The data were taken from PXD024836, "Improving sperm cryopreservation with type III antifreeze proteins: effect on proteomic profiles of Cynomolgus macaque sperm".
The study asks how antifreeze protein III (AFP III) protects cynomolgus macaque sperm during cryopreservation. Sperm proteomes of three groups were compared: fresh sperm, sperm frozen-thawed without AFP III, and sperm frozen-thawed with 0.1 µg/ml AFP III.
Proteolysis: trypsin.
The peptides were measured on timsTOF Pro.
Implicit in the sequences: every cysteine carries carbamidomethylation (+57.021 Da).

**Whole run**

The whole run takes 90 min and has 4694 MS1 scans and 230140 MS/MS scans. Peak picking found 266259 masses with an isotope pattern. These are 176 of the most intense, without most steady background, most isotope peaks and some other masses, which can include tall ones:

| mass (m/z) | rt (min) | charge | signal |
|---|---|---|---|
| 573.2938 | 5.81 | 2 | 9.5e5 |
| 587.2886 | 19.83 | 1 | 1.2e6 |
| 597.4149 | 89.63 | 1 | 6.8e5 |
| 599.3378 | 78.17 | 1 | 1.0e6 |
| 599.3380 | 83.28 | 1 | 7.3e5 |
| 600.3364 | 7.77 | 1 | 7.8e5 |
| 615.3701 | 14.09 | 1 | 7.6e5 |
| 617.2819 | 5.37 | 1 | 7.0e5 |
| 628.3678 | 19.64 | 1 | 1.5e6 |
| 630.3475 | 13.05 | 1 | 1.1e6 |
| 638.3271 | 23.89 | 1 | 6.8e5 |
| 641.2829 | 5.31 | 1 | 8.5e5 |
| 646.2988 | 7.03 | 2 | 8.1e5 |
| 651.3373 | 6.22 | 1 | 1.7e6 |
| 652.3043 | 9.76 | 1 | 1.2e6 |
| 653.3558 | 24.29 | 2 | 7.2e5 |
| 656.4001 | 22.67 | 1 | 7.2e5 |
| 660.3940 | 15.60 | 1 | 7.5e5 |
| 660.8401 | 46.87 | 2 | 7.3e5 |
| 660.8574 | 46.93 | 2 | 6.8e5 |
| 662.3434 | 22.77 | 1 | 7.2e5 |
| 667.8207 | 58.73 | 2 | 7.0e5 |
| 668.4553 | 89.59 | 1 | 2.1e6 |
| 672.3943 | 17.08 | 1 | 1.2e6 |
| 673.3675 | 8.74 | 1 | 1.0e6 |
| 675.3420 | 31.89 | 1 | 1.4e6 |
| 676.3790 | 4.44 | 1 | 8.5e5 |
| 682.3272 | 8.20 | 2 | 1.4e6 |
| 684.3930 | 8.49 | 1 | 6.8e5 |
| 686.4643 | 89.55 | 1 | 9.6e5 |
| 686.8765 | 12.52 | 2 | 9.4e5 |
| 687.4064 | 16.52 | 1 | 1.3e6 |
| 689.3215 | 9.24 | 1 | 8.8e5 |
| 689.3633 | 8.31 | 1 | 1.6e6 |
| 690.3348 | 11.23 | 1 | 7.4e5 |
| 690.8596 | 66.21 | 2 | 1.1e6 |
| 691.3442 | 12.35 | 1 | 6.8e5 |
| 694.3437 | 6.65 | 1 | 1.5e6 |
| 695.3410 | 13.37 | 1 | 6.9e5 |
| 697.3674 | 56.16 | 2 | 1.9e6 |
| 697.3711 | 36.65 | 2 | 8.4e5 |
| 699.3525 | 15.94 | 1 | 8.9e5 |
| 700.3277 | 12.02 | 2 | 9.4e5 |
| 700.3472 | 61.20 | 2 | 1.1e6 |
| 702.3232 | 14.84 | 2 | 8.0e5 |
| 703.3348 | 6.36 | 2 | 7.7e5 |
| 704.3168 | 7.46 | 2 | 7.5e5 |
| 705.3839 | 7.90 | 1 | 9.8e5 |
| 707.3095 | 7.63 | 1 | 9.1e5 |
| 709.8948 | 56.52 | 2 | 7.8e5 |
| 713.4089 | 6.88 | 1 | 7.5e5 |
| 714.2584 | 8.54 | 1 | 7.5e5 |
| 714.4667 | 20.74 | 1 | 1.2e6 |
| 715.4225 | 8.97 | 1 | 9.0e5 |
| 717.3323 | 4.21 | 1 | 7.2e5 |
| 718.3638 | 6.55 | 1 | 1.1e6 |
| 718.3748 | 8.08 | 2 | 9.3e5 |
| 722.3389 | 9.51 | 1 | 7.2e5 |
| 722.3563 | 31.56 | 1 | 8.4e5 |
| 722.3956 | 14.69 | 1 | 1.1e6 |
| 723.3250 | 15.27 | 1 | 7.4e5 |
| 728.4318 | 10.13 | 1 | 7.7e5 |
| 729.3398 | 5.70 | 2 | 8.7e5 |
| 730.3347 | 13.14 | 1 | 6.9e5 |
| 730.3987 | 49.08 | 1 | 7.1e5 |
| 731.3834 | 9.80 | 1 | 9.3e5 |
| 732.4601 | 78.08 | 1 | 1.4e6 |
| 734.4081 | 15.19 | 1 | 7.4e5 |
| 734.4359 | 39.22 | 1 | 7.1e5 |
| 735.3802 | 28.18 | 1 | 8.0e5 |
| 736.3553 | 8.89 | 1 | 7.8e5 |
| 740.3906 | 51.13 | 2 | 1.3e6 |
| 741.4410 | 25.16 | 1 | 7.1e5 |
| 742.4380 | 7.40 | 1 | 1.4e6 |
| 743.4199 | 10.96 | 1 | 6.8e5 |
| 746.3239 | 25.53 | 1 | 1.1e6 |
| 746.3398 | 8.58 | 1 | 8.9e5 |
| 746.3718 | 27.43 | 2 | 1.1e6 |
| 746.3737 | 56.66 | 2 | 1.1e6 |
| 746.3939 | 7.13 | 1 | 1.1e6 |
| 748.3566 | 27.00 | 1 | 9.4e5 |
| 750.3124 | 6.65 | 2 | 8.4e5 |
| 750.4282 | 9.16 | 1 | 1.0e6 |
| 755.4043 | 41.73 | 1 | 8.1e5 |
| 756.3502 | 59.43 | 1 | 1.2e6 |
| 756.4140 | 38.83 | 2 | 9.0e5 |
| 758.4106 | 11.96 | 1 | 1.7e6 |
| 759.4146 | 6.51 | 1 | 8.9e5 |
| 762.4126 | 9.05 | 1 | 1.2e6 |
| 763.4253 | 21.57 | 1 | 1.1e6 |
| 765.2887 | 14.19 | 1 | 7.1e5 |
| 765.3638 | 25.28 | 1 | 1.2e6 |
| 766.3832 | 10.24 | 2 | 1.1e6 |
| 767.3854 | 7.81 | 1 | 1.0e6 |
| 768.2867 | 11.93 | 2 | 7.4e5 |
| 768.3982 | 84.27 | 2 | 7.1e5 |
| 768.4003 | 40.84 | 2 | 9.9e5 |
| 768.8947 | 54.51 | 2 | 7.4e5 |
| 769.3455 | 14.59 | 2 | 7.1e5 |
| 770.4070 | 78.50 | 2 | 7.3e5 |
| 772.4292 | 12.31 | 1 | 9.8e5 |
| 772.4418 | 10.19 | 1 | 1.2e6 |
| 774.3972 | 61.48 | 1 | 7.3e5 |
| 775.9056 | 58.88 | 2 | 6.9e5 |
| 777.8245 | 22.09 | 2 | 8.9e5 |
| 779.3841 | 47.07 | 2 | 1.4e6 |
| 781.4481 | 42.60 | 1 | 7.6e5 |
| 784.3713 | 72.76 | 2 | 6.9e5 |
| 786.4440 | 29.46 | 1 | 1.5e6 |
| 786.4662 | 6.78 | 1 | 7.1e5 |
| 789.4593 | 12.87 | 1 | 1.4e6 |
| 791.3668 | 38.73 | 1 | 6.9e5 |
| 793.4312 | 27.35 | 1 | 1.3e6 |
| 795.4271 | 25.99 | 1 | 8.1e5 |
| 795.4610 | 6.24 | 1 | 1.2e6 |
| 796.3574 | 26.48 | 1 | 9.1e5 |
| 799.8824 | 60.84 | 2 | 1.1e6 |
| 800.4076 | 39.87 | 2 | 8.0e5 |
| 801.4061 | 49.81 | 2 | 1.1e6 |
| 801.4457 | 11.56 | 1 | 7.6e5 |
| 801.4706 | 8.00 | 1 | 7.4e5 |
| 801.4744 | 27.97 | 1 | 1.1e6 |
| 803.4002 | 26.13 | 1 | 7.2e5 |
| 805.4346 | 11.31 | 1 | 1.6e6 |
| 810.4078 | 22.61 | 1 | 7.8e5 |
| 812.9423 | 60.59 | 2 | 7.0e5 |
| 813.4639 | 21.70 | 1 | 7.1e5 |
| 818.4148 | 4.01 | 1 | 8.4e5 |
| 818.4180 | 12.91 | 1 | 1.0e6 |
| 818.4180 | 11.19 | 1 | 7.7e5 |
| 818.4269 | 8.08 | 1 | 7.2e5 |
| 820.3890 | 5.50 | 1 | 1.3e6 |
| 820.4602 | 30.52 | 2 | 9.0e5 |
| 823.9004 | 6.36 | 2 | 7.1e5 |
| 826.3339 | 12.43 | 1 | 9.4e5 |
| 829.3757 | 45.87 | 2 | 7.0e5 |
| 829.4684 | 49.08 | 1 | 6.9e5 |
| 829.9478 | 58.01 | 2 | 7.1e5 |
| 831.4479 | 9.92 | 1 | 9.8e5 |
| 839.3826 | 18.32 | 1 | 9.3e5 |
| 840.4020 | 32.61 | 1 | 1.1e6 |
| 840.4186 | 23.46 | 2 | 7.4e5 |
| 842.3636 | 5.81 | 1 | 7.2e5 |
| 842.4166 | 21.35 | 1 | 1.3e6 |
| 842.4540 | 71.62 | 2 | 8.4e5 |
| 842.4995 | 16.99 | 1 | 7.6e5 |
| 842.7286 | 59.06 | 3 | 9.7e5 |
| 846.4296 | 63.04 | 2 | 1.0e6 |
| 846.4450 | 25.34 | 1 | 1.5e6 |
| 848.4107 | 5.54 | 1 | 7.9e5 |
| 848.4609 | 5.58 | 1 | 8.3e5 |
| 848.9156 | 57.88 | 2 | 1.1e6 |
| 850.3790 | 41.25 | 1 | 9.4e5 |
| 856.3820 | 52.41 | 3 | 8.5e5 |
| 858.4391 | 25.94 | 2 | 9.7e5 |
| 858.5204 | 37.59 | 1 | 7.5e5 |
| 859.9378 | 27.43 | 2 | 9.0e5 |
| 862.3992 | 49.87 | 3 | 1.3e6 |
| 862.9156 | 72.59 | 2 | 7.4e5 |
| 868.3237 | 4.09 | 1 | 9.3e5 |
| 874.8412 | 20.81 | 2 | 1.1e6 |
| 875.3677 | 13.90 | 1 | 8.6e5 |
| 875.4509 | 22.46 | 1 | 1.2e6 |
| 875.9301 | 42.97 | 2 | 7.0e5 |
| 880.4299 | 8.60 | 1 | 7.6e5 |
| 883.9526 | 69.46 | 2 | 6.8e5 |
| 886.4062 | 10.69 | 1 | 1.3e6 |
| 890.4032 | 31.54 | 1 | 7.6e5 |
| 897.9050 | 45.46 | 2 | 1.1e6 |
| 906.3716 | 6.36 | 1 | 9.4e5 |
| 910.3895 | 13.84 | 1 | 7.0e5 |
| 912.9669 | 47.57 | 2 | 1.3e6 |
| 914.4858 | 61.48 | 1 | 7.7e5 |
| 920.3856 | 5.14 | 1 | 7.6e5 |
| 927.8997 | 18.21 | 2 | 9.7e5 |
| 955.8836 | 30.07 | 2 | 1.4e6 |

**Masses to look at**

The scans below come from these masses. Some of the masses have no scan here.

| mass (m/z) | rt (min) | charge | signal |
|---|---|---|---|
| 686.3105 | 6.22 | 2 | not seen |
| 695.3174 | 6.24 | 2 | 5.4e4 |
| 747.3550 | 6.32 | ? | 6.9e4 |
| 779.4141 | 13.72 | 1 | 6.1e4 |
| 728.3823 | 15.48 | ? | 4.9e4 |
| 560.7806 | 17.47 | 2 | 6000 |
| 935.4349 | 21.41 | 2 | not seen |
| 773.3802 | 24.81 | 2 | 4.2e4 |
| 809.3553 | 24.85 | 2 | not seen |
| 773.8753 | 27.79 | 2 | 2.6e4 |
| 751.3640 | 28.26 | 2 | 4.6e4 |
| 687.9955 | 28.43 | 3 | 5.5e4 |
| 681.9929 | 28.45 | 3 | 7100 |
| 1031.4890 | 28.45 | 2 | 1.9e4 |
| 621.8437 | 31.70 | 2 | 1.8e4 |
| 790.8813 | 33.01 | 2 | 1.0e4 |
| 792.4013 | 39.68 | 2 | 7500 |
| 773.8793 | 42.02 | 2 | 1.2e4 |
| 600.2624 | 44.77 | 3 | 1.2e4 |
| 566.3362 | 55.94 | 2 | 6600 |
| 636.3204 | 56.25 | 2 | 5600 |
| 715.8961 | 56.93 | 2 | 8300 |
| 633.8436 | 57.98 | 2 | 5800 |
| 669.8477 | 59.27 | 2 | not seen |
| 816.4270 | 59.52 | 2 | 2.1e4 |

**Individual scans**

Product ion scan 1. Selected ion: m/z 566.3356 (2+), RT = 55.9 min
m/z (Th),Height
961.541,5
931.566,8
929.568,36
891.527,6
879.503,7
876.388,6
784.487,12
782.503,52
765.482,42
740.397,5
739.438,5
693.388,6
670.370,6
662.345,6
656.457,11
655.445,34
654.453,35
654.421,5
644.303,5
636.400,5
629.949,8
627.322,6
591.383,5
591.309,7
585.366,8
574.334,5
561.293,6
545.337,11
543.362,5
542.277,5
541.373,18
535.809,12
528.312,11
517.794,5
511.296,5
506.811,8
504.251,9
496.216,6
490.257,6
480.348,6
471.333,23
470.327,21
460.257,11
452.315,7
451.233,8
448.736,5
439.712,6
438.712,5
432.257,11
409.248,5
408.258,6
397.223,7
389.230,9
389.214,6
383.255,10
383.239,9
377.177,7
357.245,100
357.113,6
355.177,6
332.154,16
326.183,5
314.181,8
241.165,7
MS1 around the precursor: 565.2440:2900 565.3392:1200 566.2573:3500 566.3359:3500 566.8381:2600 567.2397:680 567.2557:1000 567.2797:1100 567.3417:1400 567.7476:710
Top candidate: TTFQLALPLK [confident]
Matched peaks: b3-H2O+ = 332.154, y3+ = 357.245, int TFQ = 377.177, y7-NH3++ = 383.239, int FQL = 389.214, y4+ = 470.327, int TFQL = 490.257, y9-H2O++ = 506.811, y5+ = 541.373, b5+ = 591.309, y6+ = 654.453, b6+ = 662.345, y7-NH3+ = 765.482, y7+ = 782.503, y8+ = 929.568

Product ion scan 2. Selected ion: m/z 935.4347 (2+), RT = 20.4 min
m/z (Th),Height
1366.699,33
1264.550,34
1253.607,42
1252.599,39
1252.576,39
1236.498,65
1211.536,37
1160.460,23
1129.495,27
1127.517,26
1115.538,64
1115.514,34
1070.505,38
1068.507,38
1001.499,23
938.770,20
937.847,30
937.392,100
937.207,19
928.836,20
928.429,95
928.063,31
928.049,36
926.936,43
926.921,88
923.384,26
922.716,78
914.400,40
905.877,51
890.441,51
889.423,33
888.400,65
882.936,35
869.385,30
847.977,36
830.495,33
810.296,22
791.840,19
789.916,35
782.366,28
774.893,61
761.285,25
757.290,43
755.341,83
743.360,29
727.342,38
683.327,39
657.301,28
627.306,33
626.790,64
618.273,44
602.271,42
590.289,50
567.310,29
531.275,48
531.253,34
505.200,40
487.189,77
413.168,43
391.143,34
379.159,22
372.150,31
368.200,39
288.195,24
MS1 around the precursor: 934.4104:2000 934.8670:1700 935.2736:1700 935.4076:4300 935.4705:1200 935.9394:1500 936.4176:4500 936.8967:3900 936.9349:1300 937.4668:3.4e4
Top candidate: CSGSIIHNLNNEQDIR [probable]
Matched peaks: y2+ = 288.195, int NEQ = 372.150, b5-H2O+ = 487.189, b5+ = 505.200, y4+ = 531.275, a6+ = 590.289, b6+ = 618.273, y10++ = 626.790, y11++ = 683.327, b7+ = 755.341, y13-NH3++ = 774.893, b14++ = 791.840, b8+ = 869.385, y7+ = 888.400, prec-NH3++ = 926.936, y8+ = 1001.499, y9+ = 1115.538, y10+ = 1252.599, y10+ 13C = 1253.607

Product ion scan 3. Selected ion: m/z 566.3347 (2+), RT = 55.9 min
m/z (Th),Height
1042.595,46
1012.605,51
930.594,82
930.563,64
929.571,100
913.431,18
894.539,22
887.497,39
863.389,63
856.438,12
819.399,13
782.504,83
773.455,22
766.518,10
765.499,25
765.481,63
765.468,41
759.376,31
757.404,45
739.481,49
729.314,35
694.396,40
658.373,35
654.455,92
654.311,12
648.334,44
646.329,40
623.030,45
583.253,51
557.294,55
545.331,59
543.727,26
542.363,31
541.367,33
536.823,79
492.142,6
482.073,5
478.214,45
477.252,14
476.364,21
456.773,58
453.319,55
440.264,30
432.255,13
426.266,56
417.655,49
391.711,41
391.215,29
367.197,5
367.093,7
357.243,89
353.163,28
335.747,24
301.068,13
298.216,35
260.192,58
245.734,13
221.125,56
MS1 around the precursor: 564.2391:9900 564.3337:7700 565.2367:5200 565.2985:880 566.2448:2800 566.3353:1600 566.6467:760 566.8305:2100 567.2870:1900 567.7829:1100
The same precursor as scan 1 and at about the same time. The peaks in common include scan 1's y3+, y5+, y6+, y7+ and y8+.
Top candidate: TTFQLALPLK [confident]
Matched peaks: y2+ = 260.192, y3+ = 357.243, int QLAL = 426.266, y8-NH3++ = 456.773, y5+ = 541.367, y6+ = 654.455, b7-H2O+ = 757.404, y7-NH3+ = 765.481, y7+ = 782.504, y8+ = 929.571, y9-H2O+ = 1012.605

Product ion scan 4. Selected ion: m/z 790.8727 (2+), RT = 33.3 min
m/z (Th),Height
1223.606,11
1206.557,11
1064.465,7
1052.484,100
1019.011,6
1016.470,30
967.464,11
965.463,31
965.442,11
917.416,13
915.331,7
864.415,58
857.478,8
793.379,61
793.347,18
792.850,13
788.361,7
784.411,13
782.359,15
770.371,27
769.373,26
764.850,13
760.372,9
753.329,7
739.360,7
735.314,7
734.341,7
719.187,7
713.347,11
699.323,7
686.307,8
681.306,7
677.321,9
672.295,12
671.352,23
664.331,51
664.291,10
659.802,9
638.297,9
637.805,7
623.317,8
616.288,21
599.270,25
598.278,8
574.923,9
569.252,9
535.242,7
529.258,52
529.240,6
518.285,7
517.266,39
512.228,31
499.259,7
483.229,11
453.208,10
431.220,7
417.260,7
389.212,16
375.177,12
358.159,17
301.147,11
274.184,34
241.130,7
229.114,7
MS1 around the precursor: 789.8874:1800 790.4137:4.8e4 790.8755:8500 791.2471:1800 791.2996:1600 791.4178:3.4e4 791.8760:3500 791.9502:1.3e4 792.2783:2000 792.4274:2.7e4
Top candidate: DLEK[Carbamyl]STAEFQDVR [probable]
Matched peaks: b2+ = 229.114, y2+ = 274.184, int EK[Carbamyl] = 301.147, b3+ = 358.159, y3+ = 389.212, int K[Carbamyl]STA = 431.220, y8++ = 483.229, y4-H2O+ = 499.259, b4-NH3+ = 512.228, y4+ = 517.266, b4+ = 529.258, b5-H2O+ = 598.278, b5-NH3+ = 599.270, b5+ = 616.288, y5+ = 664.331, b6-H2O+ = 699.323, b7-H2O+ = 770.371, prec-NH3++ = 782.359, b7+ = 788.361, y6+ = 793.379, y7+ = 864.415, b8+ = 917.416, y8+ = 965.463, y9+ = 1052.484, b9+ = 1064.465, y10-NH3+ = 1206.557, y10+ = 1223.606

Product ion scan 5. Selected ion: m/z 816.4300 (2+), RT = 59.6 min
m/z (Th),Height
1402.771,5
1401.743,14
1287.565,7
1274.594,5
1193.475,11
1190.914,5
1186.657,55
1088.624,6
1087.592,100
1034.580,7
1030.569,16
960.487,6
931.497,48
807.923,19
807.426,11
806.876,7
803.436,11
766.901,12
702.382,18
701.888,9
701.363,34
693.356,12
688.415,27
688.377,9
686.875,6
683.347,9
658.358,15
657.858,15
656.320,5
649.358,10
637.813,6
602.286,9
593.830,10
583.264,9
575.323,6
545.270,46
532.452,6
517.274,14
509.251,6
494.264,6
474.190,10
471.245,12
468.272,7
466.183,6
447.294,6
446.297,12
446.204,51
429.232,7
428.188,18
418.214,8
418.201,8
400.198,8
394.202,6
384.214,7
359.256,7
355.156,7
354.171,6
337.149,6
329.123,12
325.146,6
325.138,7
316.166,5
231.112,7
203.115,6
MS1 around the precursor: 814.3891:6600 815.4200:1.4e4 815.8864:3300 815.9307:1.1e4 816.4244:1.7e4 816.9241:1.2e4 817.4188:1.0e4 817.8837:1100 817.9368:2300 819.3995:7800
Top candidate: VMSQVGVQDLESLVK [confident]
Matched peaks: b2+ = 231.112, y3+ = 359.256, b4-H2O+ = 428.188, int ESLV = 429.232, b4+ = 446.204, y4+ = 446.297, a5+ = 517.274, b5+ = 545.270, y5+ = 575.323, y11++ = 593.830, b6+ = 602.286, y12-NH3++ = 649.358, y12++ = 657.858, y12++ 13C = 658.358, b7-H2O+ = 683.347, y6+ = 688.415, b7+ = 701.363, y14++ = 766.901, y7+ = 803.436, prec-H2O++ = 807.426, prec-NH3++ = 807.923, y8+ = 931.497, y9+ = 1030.569, y10+ = 1087.592, y11+ = 1186.657, y13+ = 1401.743

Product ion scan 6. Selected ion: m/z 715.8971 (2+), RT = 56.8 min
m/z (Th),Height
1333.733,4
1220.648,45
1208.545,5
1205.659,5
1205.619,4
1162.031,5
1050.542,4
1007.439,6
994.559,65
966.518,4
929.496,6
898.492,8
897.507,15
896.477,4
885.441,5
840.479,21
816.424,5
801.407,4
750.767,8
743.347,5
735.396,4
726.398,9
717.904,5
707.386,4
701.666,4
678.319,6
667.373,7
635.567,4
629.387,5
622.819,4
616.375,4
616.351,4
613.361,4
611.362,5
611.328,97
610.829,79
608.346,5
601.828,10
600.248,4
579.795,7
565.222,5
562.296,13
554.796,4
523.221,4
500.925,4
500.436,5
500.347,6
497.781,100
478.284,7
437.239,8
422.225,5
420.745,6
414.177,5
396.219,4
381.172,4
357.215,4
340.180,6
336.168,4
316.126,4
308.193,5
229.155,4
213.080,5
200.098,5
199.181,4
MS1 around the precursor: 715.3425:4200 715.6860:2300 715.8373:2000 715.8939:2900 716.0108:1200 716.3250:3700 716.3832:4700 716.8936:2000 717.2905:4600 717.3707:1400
Top candidate: PIPEPGPNEVLLR [confident]
Matched peaks: b3+ = 308.193, int IPE = 340.180, int PEPG = 381.172, y7++ = 420.745, b4+ = 437.239, y9++ = 497.781, y4+ = 500.347, y10++ = 562.296, y11-H2O++ = 601.828, y11++ = 610.829, y11++ 13C = 611.328, y5+ = 629.387, y12++ = 667.373, prec-NH3++ = 707.386, y6-NH3+ = 726.398, y7+ = 840.479, y8+ = 897.507, y9+ = 994.559, y11+ = 1220.648, y12+ = 1333.733

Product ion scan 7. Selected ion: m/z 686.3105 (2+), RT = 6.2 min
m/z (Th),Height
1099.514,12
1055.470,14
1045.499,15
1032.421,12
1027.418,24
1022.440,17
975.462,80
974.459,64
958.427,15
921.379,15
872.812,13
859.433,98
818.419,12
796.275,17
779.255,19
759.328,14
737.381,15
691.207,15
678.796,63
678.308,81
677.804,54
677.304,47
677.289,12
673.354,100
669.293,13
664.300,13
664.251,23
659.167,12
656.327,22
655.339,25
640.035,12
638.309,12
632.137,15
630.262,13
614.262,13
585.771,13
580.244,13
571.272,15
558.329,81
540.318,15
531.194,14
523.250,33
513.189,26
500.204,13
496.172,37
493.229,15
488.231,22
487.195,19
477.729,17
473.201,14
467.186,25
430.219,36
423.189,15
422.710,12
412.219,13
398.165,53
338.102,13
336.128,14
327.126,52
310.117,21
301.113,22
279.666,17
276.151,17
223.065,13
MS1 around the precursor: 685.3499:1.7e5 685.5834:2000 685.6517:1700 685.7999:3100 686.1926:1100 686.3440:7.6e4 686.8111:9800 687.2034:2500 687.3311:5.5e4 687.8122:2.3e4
Top candidate: [Glu->pyro-Glu]-ETNADWDGRPTK [likely]
Matched peaks: int NAD = 301.113, b3+ = 327.126, b4+ = 398.165, y7++ = 430.219, b5+ = 513.189, y9++ = 523.250, y5-H2O+ = 540.318, y5+ = 558.329, y10-H2O++ = 571.272, y6-H2O+ = 655.339, y6-NH3+ = 656.327, y6+ = 673.354, prec-H2O++ = 677.304, prec-NH3++ = 677.804, prec-NH3++ 13C = 678.308, b7-H2O+ = 796.275, y7+ = 859.433, y8+ = 974.459, b9+ = 1027.418, y9+ = 1045.499

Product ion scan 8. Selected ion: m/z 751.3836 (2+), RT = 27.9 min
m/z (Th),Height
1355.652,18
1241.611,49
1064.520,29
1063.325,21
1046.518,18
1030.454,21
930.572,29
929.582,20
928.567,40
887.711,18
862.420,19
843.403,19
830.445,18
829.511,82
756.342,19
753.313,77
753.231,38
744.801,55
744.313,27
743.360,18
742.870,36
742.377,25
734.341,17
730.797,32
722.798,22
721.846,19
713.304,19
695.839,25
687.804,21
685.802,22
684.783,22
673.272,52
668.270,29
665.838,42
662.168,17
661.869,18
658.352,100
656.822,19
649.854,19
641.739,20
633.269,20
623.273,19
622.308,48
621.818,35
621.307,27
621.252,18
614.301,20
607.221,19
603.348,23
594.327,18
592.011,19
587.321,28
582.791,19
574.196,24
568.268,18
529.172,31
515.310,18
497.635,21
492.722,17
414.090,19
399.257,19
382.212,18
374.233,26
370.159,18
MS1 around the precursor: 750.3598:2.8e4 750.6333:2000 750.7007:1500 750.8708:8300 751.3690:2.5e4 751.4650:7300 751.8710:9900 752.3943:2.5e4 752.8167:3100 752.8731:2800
Top candidate: ADEEEVKVEVINK [probable]
Matched peaks: y3+ = 374.233, b5+ = 574.196, b11++ = 621.307, y11-NH3++ = 649.854, y11++ = 658.352, b6+ = 673.272, prec-H2O++ = 742.377, prec-NH3++ = 742.870, y7+ = 829.511, y8+ = 928.567, b11+ = 1241.611, b12+ = 1355.652

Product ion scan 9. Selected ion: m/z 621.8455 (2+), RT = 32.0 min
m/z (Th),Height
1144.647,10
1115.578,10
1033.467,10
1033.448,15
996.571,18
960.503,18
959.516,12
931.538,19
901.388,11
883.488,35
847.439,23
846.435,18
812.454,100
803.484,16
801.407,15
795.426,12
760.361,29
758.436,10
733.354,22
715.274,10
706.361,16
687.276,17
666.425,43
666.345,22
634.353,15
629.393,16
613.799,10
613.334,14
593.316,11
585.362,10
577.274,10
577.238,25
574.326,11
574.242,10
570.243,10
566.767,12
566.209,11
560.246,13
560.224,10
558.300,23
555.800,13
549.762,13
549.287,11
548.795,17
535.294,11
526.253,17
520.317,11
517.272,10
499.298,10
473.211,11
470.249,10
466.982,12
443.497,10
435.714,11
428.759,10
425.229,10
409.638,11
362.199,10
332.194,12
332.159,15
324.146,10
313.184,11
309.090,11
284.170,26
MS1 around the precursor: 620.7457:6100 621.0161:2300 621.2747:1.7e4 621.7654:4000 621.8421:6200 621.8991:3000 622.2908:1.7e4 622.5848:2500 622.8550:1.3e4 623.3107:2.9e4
Top candidate: PDVQHGVLIHK [confident]
Matched peaks: y2+ = 284.170, b10++ = 548.795, b5-NH3+ = 560.246, b5+ = 577.274, prec-NH3++ = 613.334, y6+ = 666.425, b7+ = 733.354, y7+ = 803.484, b8+ = 846.435, y8+ = 931.538, b9+ = 959.516

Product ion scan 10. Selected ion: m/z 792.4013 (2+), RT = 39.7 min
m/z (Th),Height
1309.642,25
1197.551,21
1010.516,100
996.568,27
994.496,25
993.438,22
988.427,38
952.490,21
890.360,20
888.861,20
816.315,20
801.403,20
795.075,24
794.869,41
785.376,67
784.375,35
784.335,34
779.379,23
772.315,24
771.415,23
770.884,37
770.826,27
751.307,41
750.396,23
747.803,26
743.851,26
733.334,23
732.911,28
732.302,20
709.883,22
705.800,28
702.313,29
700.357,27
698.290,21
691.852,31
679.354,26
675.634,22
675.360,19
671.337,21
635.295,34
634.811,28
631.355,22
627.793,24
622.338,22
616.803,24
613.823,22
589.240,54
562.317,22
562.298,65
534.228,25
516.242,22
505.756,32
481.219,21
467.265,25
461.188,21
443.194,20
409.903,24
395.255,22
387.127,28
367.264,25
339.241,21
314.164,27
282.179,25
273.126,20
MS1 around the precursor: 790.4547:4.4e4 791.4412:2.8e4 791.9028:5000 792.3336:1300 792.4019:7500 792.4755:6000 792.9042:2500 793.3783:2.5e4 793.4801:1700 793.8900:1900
Top candidate: TMLDLPKPPAEDTR [possible]
Matched peaks: b4-H2O+ = 443.194, y10++ = 562.317, b6+ = 671.337, y7+ = 785.376, y9+ = 1010.516

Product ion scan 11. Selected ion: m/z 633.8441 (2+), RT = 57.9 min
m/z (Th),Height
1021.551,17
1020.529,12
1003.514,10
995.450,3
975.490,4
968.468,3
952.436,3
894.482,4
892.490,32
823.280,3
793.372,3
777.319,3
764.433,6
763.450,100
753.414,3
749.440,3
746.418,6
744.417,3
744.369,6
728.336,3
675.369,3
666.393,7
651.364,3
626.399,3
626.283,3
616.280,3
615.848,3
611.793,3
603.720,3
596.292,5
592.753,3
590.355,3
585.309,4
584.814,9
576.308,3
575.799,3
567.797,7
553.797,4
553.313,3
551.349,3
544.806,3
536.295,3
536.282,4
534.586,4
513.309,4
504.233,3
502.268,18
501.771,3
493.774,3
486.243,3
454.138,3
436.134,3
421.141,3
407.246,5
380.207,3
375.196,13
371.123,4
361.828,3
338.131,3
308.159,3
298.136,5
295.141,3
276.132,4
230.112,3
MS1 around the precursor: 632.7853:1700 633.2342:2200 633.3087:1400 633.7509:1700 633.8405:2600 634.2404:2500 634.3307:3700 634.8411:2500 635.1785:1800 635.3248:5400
Top candidate: VFQEPIQLHR [probable]
Matched peaks: int FQ = 276.132, b3+ = 375.196, y3-H2O+ = 407.246, y8-H2O++ = 501.771, y8-NH3++ = 502.268, b4+ = 504.233, y4-NH3+ = 536.295, y4+ = 553.313, y9-NH3++ = 575.799, y5+ = 666.393, y6-NH3+ = 746.418, y6+ = 763.450, y7+ = 892.490, y8-NH3+ = 1003.514, y8+ = 1020.529

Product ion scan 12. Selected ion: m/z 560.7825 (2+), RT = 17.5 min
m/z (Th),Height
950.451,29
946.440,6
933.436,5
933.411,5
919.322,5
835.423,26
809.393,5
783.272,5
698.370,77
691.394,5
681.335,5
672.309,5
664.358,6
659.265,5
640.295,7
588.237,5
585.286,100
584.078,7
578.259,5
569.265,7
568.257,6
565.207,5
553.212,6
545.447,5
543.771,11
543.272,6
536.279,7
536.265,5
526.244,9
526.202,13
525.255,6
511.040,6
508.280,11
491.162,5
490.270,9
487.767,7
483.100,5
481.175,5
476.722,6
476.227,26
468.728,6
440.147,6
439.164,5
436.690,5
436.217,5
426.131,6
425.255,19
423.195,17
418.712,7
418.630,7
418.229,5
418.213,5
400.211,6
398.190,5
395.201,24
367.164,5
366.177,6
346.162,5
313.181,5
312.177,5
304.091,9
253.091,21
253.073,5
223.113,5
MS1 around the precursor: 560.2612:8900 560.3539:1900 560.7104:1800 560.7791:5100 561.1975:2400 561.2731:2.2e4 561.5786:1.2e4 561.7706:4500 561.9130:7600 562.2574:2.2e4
Top candidate: GIDHICIHR [confident]
Matched peaks: int DH = 253.091, y2+ = 312.177, a4+ = 395.201, y6++ = 418.229, b4+ = 423.195, y3+ = 425.255, a5+ = 508.280, int DHIC = 526.202, b5+ = 536.279, y4-NH3+ = 568.257, y4+ = 585.286, y5-NH3+ = 681.335, y5+ = 698.370, b7+ = 809.393, y6+ = 835.423, y7-NH3+ = 933.436, b8+ = 946.440, y7+ = 950.451

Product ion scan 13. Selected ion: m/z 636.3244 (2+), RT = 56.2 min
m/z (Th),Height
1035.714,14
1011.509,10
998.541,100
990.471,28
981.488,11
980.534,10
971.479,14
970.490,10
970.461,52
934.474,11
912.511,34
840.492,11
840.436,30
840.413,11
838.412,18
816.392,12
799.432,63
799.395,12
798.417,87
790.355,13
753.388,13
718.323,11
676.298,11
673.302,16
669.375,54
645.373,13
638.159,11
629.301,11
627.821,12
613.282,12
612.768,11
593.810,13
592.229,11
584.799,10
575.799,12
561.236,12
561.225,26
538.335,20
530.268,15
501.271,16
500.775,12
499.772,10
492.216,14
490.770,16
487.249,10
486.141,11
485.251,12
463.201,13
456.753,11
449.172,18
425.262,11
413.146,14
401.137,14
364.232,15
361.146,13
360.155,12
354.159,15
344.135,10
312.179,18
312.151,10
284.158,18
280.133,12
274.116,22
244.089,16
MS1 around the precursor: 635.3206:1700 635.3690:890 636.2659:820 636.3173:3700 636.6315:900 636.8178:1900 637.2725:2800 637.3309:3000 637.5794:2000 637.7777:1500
Top candidate: SWSLEMLLHR [confident]
Matched peaks: b2+ = 274.116, y2+ = 312.179, b3+ = 361.146, int LLH = 364.232, y3+ = 425.262, y8-H2O++ = 490.770, y8++ = 499.772, y4+ = 538.335, prec-NH3++ = 627.821, y5+ = 669.375, y6+ = 798.417, y8-H2O+ = 980.534, y8+ = 998.541

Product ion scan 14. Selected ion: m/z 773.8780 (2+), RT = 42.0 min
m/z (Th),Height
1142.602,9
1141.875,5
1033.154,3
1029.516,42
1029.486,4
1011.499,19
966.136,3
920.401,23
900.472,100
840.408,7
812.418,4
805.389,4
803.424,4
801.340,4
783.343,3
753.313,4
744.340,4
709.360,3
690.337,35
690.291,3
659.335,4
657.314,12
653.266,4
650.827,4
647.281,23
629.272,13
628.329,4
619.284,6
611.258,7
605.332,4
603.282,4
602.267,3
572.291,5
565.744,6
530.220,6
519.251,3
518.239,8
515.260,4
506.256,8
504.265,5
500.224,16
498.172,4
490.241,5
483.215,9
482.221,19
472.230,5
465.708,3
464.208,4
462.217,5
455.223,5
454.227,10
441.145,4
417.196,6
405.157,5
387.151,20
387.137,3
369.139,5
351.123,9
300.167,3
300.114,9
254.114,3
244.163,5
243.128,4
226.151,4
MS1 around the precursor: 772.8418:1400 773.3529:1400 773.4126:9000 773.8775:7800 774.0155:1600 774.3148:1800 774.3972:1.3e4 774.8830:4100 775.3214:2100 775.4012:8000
Top candidate: ETSSIEPLPSDFPK [confident]
Matched peaks: y2-H2O+ = 226.151, y2+ = 244.163, b3-H2O+ = 300.114, b4-H2O+ = 387.151, b4+ = 405.157, int SSIE = 417.196, b5-H2O+ = 500.224, y4+ = 506.256, y9++ = 515.260, b5+ = 518.239, a6+ = 619.284, b6-H2O+ = 629.272, b6+ = 647.281, int PLPSDF = 657.314, y6+ = 690.337, y13++ = 709.360, b7+ = 744.340, y7+ = 803.424, y8+ = 900.472, y9-H2O+ = 1011.499, y9+ = 1029.516, y10+ = 1142.602

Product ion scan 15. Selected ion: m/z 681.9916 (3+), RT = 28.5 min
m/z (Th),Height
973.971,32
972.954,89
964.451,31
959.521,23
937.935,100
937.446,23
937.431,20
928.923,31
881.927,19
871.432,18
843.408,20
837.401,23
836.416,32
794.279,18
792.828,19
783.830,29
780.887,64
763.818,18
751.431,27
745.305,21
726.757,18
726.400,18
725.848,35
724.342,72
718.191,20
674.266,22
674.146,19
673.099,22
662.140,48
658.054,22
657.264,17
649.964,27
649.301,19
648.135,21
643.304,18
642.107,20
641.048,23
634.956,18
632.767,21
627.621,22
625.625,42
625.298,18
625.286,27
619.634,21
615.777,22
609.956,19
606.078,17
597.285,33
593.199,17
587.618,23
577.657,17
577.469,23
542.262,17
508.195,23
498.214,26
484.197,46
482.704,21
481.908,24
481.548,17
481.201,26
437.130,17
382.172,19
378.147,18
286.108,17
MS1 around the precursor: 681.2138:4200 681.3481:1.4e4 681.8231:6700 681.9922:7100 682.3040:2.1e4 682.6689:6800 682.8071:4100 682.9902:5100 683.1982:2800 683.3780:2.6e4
Top candidate: VADSE[Dehydrated]LACEQAHQYLVTK [unlikely]; or VADS[Dehydrated]ELACEQAHQYLVTK [unlikely]; or VAD[Dehydrated]SELACEQAHQYLVTK [unlikely]
Same sequence; the site is what is uncertain.
Matched peaks (top candidate): b5+ = 484.197, b6+ = 597.285, y12++ = 724.342, y6+ = 751.431, y13++ = 780.887, b14-H2O++ = 783.830, b14++ = 792.828, y14++ = 836.416, y16-NH3++ = 928.923, y16++ = 937.446, y8+ = 959.521, y17-NH3++ = 964.451, y17++ = 972.954

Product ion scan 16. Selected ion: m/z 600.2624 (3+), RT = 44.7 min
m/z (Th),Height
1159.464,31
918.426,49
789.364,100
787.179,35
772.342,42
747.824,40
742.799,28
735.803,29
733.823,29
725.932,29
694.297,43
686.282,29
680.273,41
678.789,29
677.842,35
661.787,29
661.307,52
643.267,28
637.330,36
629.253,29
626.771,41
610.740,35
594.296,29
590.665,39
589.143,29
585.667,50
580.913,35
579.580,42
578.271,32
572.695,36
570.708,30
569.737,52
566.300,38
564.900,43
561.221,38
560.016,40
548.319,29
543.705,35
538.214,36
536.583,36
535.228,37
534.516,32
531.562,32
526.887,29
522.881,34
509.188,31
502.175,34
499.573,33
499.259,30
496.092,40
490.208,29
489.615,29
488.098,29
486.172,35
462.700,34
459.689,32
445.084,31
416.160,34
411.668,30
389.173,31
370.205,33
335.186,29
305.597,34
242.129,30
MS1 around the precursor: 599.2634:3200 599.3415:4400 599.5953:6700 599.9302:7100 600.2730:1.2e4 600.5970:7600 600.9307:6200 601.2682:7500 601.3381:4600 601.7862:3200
Top candidate: none found

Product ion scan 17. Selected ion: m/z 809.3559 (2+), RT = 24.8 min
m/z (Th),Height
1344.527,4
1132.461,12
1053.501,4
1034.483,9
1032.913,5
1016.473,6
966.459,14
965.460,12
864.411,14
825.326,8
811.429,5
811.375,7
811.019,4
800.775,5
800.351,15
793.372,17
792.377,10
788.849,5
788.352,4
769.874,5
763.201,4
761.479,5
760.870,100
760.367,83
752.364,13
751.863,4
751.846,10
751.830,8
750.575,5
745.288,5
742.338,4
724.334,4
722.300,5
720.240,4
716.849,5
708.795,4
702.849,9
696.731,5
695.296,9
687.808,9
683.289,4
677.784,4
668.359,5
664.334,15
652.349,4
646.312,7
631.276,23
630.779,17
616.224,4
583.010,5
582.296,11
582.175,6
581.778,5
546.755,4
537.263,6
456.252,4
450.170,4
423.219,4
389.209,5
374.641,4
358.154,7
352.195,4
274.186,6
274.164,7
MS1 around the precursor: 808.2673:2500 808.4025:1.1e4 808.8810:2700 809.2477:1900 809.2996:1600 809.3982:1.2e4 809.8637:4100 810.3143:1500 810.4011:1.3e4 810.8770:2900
Against scan 4, this peptide measures about 36.97 Da heavier. Recurring here: scan 4's b3+, y2+, y3+, y5+, y6+, y7+ and y8+. Shifted by that mass: that scan's b7+ to 825.326.
Top candidate: DLEKS[Phospho]TAEFQDVR [confident]
Matched peaks: y2+ = 274.186, b3+ = 358.154, y3+ = 389.209, y10++ = 630.779, y10++ 13C = 631.276, y11-H3PO4++ = 646.312, y5+ = 664.334, y11++ = 695.296, y12-H3PO4++ = 702.849, b12++ = 722.300, y12++ = 751.846, prec-H3PO4++ = 760.367, prec-H3PO4++ 13C = 760.870, y6+ = 793.372, prec-H2O++ = 800.351, b7+ = 825.326, y7+ = 864.411, y8+ = 965.460, y8+ 13C = 966.459, y9-H3PO4+ = 1034.483, y9+ = 1132.461, b11+ = 1344.527

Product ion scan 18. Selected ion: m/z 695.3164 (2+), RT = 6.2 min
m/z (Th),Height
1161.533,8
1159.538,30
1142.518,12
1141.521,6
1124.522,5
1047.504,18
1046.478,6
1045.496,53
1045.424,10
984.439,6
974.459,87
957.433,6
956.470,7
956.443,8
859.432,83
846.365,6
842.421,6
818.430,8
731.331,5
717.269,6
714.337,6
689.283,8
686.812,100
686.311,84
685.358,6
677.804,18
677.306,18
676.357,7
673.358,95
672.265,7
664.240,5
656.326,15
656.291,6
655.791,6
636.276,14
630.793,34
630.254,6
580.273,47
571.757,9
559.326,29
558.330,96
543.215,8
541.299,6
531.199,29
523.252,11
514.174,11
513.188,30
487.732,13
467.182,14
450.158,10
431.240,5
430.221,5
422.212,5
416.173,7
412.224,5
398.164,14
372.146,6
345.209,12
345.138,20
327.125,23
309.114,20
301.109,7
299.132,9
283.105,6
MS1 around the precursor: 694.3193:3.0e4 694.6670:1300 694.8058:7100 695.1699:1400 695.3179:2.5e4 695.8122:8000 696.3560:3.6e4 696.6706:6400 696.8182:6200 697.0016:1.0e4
Top candidate: ETNADWDGRPTK [confident]
Matched peaks: int NAD = 301.109, b3-H2O+ = 327.125, b3+ = 345.138, y3+ = 345.209, b4-H2O+ = 398.164, int GRPT = 412.224, b4+ = 416.173, y7++ = 430.221, y8++ = 487.732, b5-H2O+ = 513.188, b5-NH3+ = 514.174, y9++ = 523.252, b5+ = 531.199, y5-NH3+ = 541.299, y5+ = 558.330, y10-NH3++ = 571.757, y10++ = 580.273, y11++ = 630.793, y6-NH3+ = 656.326, y6+ = 673.358, prec-H2O++ = 686.311, prec-H2O++ 13C = 686.812, y7+ = 859.432, y8-H2O+ = 956.443, y8-NH3+ = 957.433, y8+ = 974.459, b9+ = 1045.424, y9+ = 1045.496, y10-H2O+ = 1141.521, y10-NH3+ = 1142.518, y10+ = 1159.538

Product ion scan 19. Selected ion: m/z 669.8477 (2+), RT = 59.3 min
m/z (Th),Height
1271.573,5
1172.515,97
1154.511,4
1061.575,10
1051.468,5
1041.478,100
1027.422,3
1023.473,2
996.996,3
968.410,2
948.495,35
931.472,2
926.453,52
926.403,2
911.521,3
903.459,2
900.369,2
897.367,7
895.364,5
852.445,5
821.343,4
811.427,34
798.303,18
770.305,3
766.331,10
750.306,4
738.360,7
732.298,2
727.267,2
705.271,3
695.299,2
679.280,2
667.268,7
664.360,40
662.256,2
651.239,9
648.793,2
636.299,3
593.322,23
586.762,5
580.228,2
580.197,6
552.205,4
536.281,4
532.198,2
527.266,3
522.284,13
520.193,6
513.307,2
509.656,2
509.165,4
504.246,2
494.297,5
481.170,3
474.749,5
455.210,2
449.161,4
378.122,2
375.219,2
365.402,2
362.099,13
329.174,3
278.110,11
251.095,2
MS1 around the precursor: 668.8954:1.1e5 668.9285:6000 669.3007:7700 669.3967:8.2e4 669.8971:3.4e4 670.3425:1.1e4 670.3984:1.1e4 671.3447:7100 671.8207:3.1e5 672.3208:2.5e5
Top candidate: YNLPIDELSFK [probable]
Matched peaks: b2+ = 278.110, y8++ = 474.749, y4+ = 494.297, y9-H2O++ = 522.284, y6+ = 738.360, y8-NH3+ = 931.472, y8+ = 948.495, y9+ = 1061.575

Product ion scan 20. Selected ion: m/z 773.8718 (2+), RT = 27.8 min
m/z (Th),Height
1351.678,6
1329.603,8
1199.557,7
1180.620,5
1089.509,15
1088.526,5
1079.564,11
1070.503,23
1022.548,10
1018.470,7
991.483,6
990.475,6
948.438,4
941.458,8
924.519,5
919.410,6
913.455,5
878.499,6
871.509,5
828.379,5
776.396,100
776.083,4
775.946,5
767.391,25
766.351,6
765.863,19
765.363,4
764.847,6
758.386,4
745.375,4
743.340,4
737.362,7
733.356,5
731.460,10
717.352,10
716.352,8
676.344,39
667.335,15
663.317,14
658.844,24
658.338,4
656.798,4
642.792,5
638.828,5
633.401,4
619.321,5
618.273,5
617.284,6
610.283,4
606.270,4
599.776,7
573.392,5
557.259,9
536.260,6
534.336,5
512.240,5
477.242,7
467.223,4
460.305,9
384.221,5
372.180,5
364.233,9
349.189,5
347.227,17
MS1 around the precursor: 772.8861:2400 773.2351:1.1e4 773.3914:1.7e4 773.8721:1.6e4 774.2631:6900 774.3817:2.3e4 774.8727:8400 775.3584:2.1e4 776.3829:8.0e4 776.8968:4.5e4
Top candidate: DN[Deamidated]GIRPSSLEQMAK [confident]
Matched peaks: y3+ = 349.189, y4+ = 477.242, b5+ = 557.259, b11++ = 599.776, b12-NH3++ = 656.798, y12++ = 658.844, y13++ = 716.352, prec-NH3++ = 765.363, b8+ = 828.379, b9+ = 941.458, y9+ = 990.475, y9+ 13C = 991.483, b10+ = 1070.503, b12+ = 1329.603

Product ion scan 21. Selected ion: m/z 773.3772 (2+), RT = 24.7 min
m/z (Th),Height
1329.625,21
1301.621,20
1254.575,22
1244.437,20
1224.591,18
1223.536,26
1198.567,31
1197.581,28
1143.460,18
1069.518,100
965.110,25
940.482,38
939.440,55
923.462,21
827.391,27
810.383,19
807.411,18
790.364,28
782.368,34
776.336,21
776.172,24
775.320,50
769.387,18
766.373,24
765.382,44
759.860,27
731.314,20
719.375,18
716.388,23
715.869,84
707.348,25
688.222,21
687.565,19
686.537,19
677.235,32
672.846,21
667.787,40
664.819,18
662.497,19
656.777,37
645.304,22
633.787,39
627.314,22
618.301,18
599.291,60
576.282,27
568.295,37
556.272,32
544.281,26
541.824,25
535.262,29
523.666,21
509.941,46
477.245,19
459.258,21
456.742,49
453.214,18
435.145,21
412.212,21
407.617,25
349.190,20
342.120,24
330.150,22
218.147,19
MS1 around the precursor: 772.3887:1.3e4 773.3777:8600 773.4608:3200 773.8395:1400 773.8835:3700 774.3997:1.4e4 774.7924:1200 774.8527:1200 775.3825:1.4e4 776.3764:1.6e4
Relative to scan 20, this peptide measures about 0.99 Da lighter. The peaks in common include that scan's y3+ and y4+. Shifted by that mass, divided by the ion's charge: scan 20's b5+ to 556.272, b8+ to 827.391, b9+ to 940.482, b10+ to 1069.518, b11++ to 599.291.
Top candidate: DNGIRPSSLEQMAK [probable]
Matched peaks: y2+ = 218.147, y3+ = 349.190, y4+ = 477.245, b10++ = 535.262, b5+ = 556.272, b11++ = 599.291, b12++ = 664.819, y13-NH3++ = 707.348, y13++ = 715.869, y6+ = 719.375, b8-NH3+ = 810.383, b8+ = 827.391, b9-NH3+ = 923.462, b9+ = 940.482, b10+ = 1069.518, b11+ = 1197.581

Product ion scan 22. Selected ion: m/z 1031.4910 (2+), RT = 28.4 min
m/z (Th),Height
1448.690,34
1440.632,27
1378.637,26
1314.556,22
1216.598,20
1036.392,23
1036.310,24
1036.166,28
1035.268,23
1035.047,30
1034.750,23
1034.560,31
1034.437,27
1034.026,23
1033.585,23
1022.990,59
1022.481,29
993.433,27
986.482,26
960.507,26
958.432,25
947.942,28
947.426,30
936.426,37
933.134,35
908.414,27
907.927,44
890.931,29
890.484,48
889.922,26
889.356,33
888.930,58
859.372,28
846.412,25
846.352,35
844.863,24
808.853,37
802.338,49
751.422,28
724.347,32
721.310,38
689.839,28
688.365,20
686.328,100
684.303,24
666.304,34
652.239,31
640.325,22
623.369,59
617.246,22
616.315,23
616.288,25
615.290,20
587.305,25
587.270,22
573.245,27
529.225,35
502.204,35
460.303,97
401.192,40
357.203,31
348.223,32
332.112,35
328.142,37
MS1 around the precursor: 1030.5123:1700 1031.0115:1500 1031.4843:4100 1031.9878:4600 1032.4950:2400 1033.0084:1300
Top candidate: VADSELACEQAHQYLVTK [probable]
Matched peaks: y4+ = 460.303, b5+ = 502.204, b6+ = 615.290, y5+ = 623.369, b7+ = 686.328, y12++ = 724.347, y6+ = 751.422, b8+ = 846.352, y15++ = 888.930, b16++ = 907.927, b17++ = 958.432, prec-H2O++ = 1022.481, prec-NH3++ = 1022.990, y10+ = 1216.598

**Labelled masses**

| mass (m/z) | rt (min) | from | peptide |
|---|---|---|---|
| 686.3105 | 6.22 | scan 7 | [Glu->pyro-Glu]-ETNADWDGRPTK (uncertain) |
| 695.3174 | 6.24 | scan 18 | ETNADWDGRPTK |
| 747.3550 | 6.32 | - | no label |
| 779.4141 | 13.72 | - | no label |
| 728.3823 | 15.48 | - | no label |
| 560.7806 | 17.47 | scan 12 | GIDHICIHR |
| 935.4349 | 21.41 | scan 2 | CSGSIIHNLNNEQDIR |
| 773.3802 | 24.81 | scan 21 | DNGIRPSSLEQMAK |
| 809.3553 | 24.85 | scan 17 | DLEKS[Phospho]TAEFQDVR |
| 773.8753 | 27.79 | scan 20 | DN[Deamidated]GIRPSSLEQMAK |
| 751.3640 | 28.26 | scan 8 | ADEEEVKVEVINK |
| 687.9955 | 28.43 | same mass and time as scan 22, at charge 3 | VADSELACEQAHQYLVTK |
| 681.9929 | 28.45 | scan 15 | VADSE[Dehydrated]LACEQAHQYLVTK (only a guess) |
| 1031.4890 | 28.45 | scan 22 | VADSELACEQAHQYLVTK |
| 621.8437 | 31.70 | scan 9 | PDVQHGVLIHK |
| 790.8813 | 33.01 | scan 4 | DLEK[Carbamyl]STAEFQDVR |
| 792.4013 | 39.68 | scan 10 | TMLDLPKPPAEDTR (only a guess) |
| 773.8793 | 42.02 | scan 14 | ETSSIEPLPSDFPK |
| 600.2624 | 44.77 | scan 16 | no label |
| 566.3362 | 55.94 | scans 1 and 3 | TTFQLALPLK |
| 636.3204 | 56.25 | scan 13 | SWSLEMLLHR |
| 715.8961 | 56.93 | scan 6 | PIPEPGPNEVLLR |
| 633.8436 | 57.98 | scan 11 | VFQEPIQLHR |
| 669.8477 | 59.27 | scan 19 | YNLPIDELSFK |
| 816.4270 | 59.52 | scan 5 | VMSQVGVQDLESLVK |